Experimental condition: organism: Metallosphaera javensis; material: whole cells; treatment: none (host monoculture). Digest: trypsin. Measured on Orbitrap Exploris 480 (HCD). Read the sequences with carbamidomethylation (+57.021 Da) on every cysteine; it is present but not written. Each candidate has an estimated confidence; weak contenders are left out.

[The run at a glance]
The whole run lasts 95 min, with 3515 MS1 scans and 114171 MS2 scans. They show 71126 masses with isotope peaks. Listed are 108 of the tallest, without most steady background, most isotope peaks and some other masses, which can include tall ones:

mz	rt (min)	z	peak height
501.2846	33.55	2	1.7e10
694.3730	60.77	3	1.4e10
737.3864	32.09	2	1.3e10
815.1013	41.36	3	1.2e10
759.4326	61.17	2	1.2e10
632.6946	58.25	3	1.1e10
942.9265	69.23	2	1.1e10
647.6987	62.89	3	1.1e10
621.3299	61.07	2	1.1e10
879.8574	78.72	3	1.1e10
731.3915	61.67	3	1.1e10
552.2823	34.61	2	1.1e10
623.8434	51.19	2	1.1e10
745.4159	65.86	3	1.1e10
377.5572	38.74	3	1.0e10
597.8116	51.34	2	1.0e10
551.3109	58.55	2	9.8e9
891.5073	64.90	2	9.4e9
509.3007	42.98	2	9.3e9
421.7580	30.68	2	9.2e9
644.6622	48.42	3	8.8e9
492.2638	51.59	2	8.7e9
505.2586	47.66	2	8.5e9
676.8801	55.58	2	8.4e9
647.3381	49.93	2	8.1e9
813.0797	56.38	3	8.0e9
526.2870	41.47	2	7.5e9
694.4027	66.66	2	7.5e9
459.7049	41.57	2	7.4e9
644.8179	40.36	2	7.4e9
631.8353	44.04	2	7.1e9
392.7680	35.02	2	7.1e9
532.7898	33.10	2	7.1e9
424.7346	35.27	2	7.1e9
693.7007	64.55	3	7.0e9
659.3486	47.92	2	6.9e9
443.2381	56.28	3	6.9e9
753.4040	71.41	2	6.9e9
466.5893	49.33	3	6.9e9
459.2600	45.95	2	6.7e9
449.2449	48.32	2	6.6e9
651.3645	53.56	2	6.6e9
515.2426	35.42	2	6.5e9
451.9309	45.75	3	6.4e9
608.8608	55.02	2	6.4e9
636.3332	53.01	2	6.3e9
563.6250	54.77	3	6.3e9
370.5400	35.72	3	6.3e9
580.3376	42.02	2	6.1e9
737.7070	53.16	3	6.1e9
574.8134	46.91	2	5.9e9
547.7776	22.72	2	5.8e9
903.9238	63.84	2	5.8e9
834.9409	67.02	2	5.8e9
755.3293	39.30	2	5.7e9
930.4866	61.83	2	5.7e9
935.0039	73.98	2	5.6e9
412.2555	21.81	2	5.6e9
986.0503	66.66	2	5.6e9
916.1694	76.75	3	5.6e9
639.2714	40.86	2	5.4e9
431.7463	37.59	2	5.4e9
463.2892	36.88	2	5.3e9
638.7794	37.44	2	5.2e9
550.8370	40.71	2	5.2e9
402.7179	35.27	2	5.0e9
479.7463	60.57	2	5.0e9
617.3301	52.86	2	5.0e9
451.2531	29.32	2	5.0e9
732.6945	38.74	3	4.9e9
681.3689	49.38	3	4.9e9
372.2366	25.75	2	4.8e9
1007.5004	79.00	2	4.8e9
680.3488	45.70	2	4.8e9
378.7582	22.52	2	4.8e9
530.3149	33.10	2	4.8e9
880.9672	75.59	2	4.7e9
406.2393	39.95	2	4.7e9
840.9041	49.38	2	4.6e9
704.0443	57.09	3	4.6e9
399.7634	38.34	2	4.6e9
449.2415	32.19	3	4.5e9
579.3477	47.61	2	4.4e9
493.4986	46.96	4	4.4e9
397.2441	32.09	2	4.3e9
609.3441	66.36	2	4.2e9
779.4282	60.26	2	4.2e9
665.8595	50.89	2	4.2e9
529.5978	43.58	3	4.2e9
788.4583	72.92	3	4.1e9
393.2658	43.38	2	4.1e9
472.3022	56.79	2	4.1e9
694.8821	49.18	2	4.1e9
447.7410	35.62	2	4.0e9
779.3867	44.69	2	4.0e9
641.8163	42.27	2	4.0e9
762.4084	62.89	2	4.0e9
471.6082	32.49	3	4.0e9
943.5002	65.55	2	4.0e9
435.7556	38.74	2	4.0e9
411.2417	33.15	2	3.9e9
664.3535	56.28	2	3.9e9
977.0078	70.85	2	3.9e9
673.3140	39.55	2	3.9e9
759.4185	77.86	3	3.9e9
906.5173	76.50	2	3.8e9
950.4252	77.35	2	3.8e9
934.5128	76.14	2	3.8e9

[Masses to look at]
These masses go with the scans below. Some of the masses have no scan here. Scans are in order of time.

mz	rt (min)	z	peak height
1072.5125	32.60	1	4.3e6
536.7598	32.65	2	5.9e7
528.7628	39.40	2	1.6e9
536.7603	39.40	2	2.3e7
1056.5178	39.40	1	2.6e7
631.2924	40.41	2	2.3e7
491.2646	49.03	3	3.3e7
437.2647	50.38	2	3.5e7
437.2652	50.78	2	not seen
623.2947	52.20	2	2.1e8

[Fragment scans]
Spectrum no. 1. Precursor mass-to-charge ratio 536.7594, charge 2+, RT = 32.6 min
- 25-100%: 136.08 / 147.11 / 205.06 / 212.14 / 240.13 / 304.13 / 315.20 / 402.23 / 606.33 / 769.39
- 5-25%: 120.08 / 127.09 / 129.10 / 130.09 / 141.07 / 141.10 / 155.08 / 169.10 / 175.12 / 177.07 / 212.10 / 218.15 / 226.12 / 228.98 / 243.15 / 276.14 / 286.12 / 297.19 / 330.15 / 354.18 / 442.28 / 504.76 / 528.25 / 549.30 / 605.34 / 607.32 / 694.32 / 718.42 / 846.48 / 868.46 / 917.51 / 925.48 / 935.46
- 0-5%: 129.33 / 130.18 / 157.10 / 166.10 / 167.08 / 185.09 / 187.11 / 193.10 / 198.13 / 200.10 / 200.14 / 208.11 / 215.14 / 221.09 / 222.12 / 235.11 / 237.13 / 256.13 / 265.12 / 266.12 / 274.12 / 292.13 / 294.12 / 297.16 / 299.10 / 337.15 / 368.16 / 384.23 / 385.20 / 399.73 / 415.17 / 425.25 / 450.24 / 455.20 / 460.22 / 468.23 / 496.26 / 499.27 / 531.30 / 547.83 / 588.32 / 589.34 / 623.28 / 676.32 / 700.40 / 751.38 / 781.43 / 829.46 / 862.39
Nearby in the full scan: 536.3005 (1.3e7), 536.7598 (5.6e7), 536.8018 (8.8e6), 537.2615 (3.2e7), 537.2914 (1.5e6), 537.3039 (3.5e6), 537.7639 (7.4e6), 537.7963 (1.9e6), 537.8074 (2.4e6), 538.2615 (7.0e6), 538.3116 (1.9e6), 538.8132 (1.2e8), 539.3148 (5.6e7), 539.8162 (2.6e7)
Proposed peptides:
1. M(+15.99)GVYGFSPAK - 0.99
Matched peaks:
| m/z | ion |
|---|---|
| 769.39 | y7 |
| 315.20 | y3 |
| 304.13 | b3 |
| 205.06 | b2 |
| 606.33 | y6 |
| 136.08 | immonium Y |
| 240.13 | b3-CH4SO |
| 402.23 | y4 |
| 147.11 | y1 |
| 504.76 | p-CH4SO²⁺ |
| 129.10 | y1-H2O |
| 276.14 | a3 |
| 177.07 | a2 |
| 925.48 | y9 |
| 120.08 | immonium F |
| 130.09 | y1-NH3 |
| 868.46 | y8 |
| 218.15 | y2 |
| 169.10 | int. PA |
| 549.30 | y5 |
| 141.07 | b2-CH4SO |
| 141.10 | int. PA-CO |
| 694.32 | b7-CH4SO |
| 528.25 | p-NH3²⁺ |
| 297.19 | y3-H2O |
| 286.12 | b3-H2O |
| 221.09 | int. YG |
| 751.38 | y7-H2O |
| 256.13 | int. SPA |
| 292.13 | int. GFS |
| 368.16 | int. YGF |
| 200.14 | y2-H2O |
| 384.23 | y4-H2O |
| 455.20 | int. YGFS |
| 157.10 | int. GV |
| 167.08 | int. SP-H2O |
| 588.32 | y6-H2O |
| 531.30 | y5-H2O |
| 460.22 | b5-CH4SO |
| 235.11 | int. FS |
| 185.09 | int. SP |
| 193.10 | int. YG-CO |
| 385.20 | y7²⁺ |
| 274.12 | int. GFS-H2O |
Probably co-isolated: GPAQIYPAVR (2+, m/z 536.30): b2 155.08, y1 175.12, b3 226.12, b4 354.18, y4 442.28, y5 605.34, y6 718.42

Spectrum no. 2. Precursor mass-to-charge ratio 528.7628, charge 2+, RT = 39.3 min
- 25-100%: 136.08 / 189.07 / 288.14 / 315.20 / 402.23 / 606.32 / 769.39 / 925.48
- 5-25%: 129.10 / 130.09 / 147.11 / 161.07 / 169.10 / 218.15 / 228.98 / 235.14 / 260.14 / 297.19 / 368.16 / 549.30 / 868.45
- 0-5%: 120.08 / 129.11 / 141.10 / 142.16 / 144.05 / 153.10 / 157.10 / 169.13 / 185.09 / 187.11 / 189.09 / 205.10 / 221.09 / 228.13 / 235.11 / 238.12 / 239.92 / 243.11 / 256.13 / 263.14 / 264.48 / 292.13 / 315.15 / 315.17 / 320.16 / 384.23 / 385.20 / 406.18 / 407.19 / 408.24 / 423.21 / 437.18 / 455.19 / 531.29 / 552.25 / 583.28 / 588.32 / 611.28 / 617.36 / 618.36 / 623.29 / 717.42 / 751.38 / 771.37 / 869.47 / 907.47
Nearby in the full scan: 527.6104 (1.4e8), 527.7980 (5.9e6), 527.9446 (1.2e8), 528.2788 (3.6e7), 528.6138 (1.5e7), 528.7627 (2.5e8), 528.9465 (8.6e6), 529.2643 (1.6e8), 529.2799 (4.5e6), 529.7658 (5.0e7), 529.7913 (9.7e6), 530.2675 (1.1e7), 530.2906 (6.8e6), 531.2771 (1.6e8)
Relative to scan 1, this peptide measures about 15.99 Da lighter. The peaks in common include that scan's y3, y4, y5, y6, y7, y7²⁺, y8 and y9. Moved by the same mass: that scan's b2 to 189.07, b3 to 288.14.
Proposed peptides:
1. MGVYGFSPAK - 0.99
Matched peaks:
| m/z | ion |
|---|---|
| 769.39 | y7 |
| 189.07 | b2 |
| 315.20 | y3 |
| 606.32 | y6 |
| 925.48 | y9 |
| 136.08 | immonium Y |
| 402.23 | y4 |
| 288.14 | b3 |
| 129.10 | y1-H2O |
| 147.11 | y1 |
| 161.07 | a2 |
| 868.45 | y8 |
| 549.30 | y5 |
| 260.14 | a3 |
| 218.15 | y2 |
| 297.19 | y3-H2O |
| 130.09 | y1-NH3 |
| 169.10 | int. PA |
| 368.16 | int. YGF |
| 120.08 | immonium F |
| 455.19 | int. YGFS |
| 751.38 | y7-H2O |
| 588.32 | y6-H2O |
| 157.10 | int. GV |
| 384.23 | y4-H2O |
| 256.13 | int. SPA |
| 185.09 | int. SP |
| 320.16 | int. GVY |
| 221.09 | int. YG |
| 292.13 | int. GFS |
| 531.29 | y5-H2O |
| 141.10 | int. PA-CO |
| 205.10 | int. GF |
| 907.47 | y9-H2O |
| 385.20 | y7²⁺ |
| 238.12 | int. SPA-H2O |

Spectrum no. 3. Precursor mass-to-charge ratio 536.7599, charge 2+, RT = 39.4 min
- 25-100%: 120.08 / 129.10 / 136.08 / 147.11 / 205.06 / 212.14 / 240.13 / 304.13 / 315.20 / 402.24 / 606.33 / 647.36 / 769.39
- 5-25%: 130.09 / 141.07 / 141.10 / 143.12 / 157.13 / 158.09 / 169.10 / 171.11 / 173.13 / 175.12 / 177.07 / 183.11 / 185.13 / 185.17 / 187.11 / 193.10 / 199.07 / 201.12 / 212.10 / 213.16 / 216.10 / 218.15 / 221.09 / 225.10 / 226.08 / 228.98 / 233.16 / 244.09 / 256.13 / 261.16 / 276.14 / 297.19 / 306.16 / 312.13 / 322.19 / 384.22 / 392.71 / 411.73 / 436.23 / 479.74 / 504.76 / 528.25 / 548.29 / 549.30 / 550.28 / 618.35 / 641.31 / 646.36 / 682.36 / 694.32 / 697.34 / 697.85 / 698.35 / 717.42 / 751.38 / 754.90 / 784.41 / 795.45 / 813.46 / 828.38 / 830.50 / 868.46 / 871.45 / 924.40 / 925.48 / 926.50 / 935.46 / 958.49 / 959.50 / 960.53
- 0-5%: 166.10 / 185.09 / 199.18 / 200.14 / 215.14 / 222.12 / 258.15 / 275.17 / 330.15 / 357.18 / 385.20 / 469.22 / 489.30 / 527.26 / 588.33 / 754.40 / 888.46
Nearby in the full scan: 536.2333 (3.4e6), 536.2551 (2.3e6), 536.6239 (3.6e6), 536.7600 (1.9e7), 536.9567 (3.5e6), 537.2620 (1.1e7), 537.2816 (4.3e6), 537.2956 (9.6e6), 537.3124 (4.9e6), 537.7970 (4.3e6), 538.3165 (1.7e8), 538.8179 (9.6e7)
Same precursor as scan 1, but 7 min later. Shared peaks include that scan's y2, y3, y4, y5, y6, y7, y8 and y9.
Proposed peptides:
1. M(+15.99)GVYGFSPAK - 0.99
Matched peaks:
| m/z | ion |
|---|---|
| 769.39 | y7 |
| 315.20 | y3 |
| 304.13 | b3 |
| 205.06 | b2 |
| 120.08 | immonium F |
| 606.33 | y6 |
| 136.08 | immonium Y |
| 129.10 | y1-H2O |
| 147.11 | y1 |
| 240.13 | b3-CH4SO |
| 402.24 | y4 |
| 276.14 | a3 |
| 130.09 | y1-NH3 |
| 504.76 | p-CH4SO²⁺ |
| 925.48 | y9 |
| 177.07 | a2 |
| 549.30 | y5 |
| 218.15 | y2 |
| 868.46 | y8 |
| 141.07 | b2-CH4SO |
| 169.10 | int. PA |
| 221.09 | int. YG |
| 694.32 | b7-CH4SO |
| 141.10 | int. PA-CO |
| 751.38 | y7-H2O |
| 201.12 | y2-NH3 |
| 297.19 | y3-H2O |
| 193.10 | int. YG-CO |
| 256.13 | int. SPA |
| 384.22 | y4-H2O |
| 200.14 | y2-H2O |
| 185.09 | int. SP |
Probably co-isolated: NEIVEALASK (2+, m/z 537.30): b2 244.09, b3 357.18, y5 489.30, y6 618.35, y7 717.42, y8 830.50

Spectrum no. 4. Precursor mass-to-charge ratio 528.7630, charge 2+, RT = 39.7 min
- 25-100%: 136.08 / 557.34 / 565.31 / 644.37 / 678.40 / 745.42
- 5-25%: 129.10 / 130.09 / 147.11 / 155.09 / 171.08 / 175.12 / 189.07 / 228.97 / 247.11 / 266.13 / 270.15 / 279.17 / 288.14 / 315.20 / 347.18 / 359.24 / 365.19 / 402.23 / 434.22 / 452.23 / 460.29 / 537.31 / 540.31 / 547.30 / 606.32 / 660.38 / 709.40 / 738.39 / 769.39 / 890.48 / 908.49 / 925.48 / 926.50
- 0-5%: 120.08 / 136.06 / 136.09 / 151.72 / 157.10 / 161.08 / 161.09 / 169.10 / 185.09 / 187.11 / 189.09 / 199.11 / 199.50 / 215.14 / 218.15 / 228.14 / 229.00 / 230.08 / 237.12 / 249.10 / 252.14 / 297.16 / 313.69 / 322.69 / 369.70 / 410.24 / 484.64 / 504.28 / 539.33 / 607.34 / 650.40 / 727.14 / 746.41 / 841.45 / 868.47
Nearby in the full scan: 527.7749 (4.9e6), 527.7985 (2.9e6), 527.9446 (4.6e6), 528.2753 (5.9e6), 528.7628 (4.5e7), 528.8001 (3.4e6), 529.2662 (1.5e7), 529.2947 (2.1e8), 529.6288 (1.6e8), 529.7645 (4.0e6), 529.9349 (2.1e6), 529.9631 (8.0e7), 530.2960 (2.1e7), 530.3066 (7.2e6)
Same precursor as scan 2 and at about the same time. The peaks in common include that scan's y1, y2, y3, y4, y6, y7, y8 and y9.
Proposed peptides:
1. MGVYGFSPAK - 0.99
Matched peaks:
| m/z | ion |
|---|---|
| 136.08 | immonium Y |
| 769.39 | y7 |
| 189.07 | b2 |
| 315.20 | y3 |
| 606.32 | y6 |
| 925.48 | y9 |
| 129.10 | y1-H2O |
| 402.23 | y4 |
| 147.11 | y1 |
| 288.14 | b3 |
| 130.09 | y1-NH3 |
| 161.08 | a2 |
| 868.47 | y8 |
| 218.15 | y2 |
| 120.08 | immonium F |
Probably co-isolated: HQVSILYTSPTAIR (3+, m/z 529.29): y1 175.12, b2 266.13, y3 359.24, b3 365.19, b4 452.23, y4 460.29, y5 557.34, b5 565.31, y6 644.37, b6 678.40, y7 745.42

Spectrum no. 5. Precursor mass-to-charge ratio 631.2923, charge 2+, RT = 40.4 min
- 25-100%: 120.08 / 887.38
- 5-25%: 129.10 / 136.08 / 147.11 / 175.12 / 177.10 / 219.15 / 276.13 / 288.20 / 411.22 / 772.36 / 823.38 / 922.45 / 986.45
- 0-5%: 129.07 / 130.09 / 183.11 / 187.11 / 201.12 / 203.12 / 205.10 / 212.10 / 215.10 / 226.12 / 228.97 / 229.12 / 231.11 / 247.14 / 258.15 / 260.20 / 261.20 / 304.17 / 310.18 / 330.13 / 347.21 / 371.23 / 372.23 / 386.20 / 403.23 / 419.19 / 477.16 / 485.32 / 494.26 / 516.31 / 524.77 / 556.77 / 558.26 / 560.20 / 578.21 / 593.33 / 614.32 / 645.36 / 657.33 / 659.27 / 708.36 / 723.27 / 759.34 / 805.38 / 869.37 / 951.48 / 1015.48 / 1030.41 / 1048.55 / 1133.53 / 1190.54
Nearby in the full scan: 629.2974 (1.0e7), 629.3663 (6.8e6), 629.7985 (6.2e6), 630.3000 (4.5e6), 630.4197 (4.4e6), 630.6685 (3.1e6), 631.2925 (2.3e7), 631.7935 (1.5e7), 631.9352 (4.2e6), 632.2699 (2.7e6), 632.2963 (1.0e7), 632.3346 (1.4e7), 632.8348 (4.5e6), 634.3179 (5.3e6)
Proposed peptides:
1. AGFVDDVM(+15.99)TYK - 0.99
Matched peaks:
| m/z | ion |
|---|---|
| 120.08 | immonium F |
| 887.38 | y7 |
| 823.38 | y7-CH4SO |
| 276.13 | b3 |
| 986.45 | y8 |
| 219.15 | int. FV-CO |
| 922.45 | y8-CH4SO |
| 772.36 | y6 |
| 147.11 | y1 |
| 177.10 | int. GF-CO |
| 411.22 | y3 |
| 129.10 | y1-H2O |
| 136.08 | immonium Y |
| 657.33 | y5 |
| 558.26 | y4 |
| 708.36 | y6-CH4SO |
| 310.18 | y2 |
| 205.10 | int. GF |
| 593.33 | y5-CH4SO |
| 494.26 | y4-CH4SO |
| 129.07 | b2 |
| 130.09 | y1-NH3 |
| 330.13 | int. VDD |
| 247.14 | int. FV |
| 869.37 | y7-H2O |
| 477.16 | int. DDVM(+15.99) |
| 215.10 | int. VD |
| 304.17 | int. GFV |
| 187.11 | int. VD-CO |
| 419.19 | int. GFVD |
| 1190.54 | y10 |
| 1133.53 | y9 |

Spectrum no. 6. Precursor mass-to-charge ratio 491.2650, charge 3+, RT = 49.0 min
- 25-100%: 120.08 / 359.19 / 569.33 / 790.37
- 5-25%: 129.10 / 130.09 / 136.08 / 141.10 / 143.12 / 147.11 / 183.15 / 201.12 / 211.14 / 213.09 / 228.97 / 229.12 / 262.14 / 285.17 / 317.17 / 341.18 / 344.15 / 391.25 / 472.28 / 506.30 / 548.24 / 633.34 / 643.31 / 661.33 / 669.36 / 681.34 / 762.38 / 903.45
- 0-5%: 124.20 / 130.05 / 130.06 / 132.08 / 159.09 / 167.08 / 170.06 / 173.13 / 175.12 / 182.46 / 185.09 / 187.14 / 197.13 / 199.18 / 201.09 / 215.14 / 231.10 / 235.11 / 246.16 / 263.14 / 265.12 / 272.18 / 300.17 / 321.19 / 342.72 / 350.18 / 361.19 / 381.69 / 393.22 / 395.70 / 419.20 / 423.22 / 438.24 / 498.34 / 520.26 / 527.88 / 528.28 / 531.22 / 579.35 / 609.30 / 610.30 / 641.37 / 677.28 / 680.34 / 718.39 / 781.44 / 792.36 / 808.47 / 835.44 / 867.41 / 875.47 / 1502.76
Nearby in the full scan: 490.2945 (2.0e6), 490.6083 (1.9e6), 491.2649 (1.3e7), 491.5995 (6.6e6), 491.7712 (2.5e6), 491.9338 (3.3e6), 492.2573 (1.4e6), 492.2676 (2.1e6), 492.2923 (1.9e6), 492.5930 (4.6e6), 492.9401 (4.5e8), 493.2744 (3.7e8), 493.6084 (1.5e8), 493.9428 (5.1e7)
Proposed peptides:
1. FDREIEIPLPDK - 0.99
Matched peaks:
| m/z | ion |
|---|---|
| 359.19 | y3 |
| 790.37 | b6 |
| 569.33 | y5 |
| 120.08 | immonium F |
| 183.15 | int. IP-CO |
| 762.38 | a6 |
| 147.11 | y1 |
| 285.17 | y5²⁺ |
| 661.33 | b5 |
| 262.14 | y2 |
| 211.14 | int. IP |
| 129.10 | y1-H2O |
| 472.28 | y4 |
| 548.24 | b4 |
| 213.09 | int. PD |
| 341.18 | y3-H2O |
| 903.45 | b7 |
| 633.34 | a5 |
| 130.09 | y1-NH3 |
| 185.09 | int. PD-CO |
| 528.28 | int. REIE |
| 423.22 | int. PLPD |
| 419.20 | b3 |
| 235.11 | a2 |
| 531.22 | b4-NH3 |

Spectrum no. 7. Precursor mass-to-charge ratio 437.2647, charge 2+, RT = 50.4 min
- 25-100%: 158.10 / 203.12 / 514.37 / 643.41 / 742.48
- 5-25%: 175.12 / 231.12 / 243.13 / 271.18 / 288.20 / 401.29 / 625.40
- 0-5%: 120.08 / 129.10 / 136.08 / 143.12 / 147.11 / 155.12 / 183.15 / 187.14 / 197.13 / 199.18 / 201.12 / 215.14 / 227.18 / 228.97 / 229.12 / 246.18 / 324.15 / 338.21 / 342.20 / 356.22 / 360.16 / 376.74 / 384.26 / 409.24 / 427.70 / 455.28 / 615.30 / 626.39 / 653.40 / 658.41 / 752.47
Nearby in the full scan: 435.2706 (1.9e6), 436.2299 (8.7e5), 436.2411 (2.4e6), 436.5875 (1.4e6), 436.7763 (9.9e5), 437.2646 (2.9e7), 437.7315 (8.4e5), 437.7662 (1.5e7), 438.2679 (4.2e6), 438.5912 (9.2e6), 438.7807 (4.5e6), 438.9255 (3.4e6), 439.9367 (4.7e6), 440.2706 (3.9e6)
Proposed peptides:
1. MVELLLR - 0.99
Matched peaks:
| m/z | ion |
|---|---|
| 203.12 | a2 |
| 643.41 | y5 |
| 742.48 | y6 |
| 514.37 | y4 |
| 175.12 | y1 |
| 231.12 | b2 |
| 401.29 | y3 |
| 625.40 | y5-H2O |
| 288.20 | y2 |
| 271.18 | y2-NH3 |
| 243.13 | int. EL |
| 229.12 | int. VE |
| 360.16 | b3 |
| 384.26 | y3-NH3 |
| 201.12 | int. VE-CO |
| 356.22 | int. ELL |
| 227.18 | int. LL |
| 199.18 | int. LL-CO |
| 215.14 | int. EL-CO |
| 342.20 | int. VEL |
| 338.21 | int. ELL-H2O |
| 455.28 | int. VELL |

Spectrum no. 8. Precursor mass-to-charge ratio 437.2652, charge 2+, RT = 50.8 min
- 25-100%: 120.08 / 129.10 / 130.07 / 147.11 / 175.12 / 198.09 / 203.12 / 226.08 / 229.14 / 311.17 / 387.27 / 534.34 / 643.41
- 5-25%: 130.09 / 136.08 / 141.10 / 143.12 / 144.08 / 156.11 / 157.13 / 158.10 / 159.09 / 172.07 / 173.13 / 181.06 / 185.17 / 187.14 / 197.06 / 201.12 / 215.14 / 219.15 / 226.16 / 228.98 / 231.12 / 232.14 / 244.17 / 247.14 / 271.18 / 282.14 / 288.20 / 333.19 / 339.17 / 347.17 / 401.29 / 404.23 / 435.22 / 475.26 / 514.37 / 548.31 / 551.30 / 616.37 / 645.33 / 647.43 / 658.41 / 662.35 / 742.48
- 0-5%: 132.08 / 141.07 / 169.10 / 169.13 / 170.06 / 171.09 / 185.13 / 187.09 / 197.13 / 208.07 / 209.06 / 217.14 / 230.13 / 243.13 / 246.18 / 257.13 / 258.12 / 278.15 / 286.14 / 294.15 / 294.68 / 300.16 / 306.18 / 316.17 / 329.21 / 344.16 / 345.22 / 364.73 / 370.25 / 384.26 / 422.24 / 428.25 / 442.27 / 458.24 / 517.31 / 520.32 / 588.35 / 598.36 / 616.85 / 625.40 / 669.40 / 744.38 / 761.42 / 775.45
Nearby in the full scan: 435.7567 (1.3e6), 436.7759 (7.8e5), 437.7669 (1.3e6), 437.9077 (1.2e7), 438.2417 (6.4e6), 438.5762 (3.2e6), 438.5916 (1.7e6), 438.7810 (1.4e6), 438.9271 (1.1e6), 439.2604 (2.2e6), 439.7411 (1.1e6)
The same precursor as scan 7 and at about the same time. Recurring here: that scan's b2, y1, y2, y3, y4, y5 and y6.
Proposed peptides:
1. MVELLLR - 0.99
Matched peaks:
| m/z | ion |
|---|---|
| 175.12 | y1 |
| 203.12 | a2 |
| 643.41 | y5 |
| 271.18 | y2-NH3 |
| 288.20 | y2 |
| 514.37 | y4 |
| 742.48 | y6 |
| 231.12 | b2 |
| 401.29 | y3 |
| 625.40 | y5-H2O |
| 384.26 | y3-NH3 |

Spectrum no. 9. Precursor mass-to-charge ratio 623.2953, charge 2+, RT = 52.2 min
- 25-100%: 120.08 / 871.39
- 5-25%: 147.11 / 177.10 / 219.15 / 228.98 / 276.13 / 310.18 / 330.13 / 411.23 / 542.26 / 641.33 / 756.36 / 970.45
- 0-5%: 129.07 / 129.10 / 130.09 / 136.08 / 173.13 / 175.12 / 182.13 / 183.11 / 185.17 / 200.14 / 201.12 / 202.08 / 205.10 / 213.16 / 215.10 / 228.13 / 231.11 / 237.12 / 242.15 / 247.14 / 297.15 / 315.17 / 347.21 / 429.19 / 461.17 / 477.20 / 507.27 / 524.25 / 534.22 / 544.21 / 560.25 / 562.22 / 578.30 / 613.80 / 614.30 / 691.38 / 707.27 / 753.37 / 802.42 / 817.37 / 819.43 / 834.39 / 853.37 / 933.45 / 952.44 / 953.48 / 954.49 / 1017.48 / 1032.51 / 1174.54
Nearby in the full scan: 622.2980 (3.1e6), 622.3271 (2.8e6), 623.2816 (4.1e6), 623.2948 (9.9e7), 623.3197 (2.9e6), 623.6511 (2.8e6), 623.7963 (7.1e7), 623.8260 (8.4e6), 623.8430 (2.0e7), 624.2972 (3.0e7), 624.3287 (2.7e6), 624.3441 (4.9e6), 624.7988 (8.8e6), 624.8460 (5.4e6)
Relative to scan 5, the neutral mass is about 15.99 Da lighter. Recurring here: that scan's b2, b3, y1, y2 and y3. Moved by the same mass: scan 5's y4 to 542.26, y5 to 641.33, y6 to 756.36, y7 to 871.39, y8 to 970.45.
Proposed peptides:
1. AGFVDDVMTYK - 0.99
Matched peaks:
| m/z | ion |
|---|---|
| 120.08 | immonium F |
| 871.39 | y7 |
| 970.45 | y8 |
| 276.13 | b3 |
| 219.15 | int. FV-CO |
| 411.23 | y3 |
| 330.13 | int. VDD |
| 542.26 | y4 |
| 310.18 | y2 |
| 756.36 | y6 |
| 641.33 | y5 |
| 177.10 | int. GF-CO |
| 147.11 | y1 |
| 129.10 | y1-H2O |
| 205.10 | int. GF |
| 136.08 | immonium Y |
| 129.07 | b2 |
| 130.09 | y1-NH3 |
| 461.17 | int. DDVM |
| 247.14 | int. FV |
| 215.10 | int. VD |
| 1174.54 | y10 |
| 524.25 | y4-H2O |
| 853.37 | y7-H2O |
| 952.44 | y8-H2O |
| 614.30 | p-H2O²⁺ |

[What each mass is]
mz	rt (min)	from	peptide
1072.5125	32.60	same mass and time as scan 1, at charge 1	M(+15.99)GVYGFSPAK
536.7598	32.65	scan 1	M(+15.99)GVYGFSPAK
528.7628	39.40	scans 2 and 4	MGVYGFSPAK
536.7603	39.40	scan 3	M(+15.99)GVYGFSPAK
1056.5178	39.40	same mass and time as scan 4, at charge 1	MGVYGFSPAK
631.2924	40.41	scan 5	AGFVDDVM(+15.99)TYK
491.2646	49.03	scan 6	FDREIEIPLPDK
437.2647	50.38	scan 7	MVELLLR
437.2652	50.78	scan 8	MVELLLR
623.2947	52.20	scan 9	AGFVDDVMTYK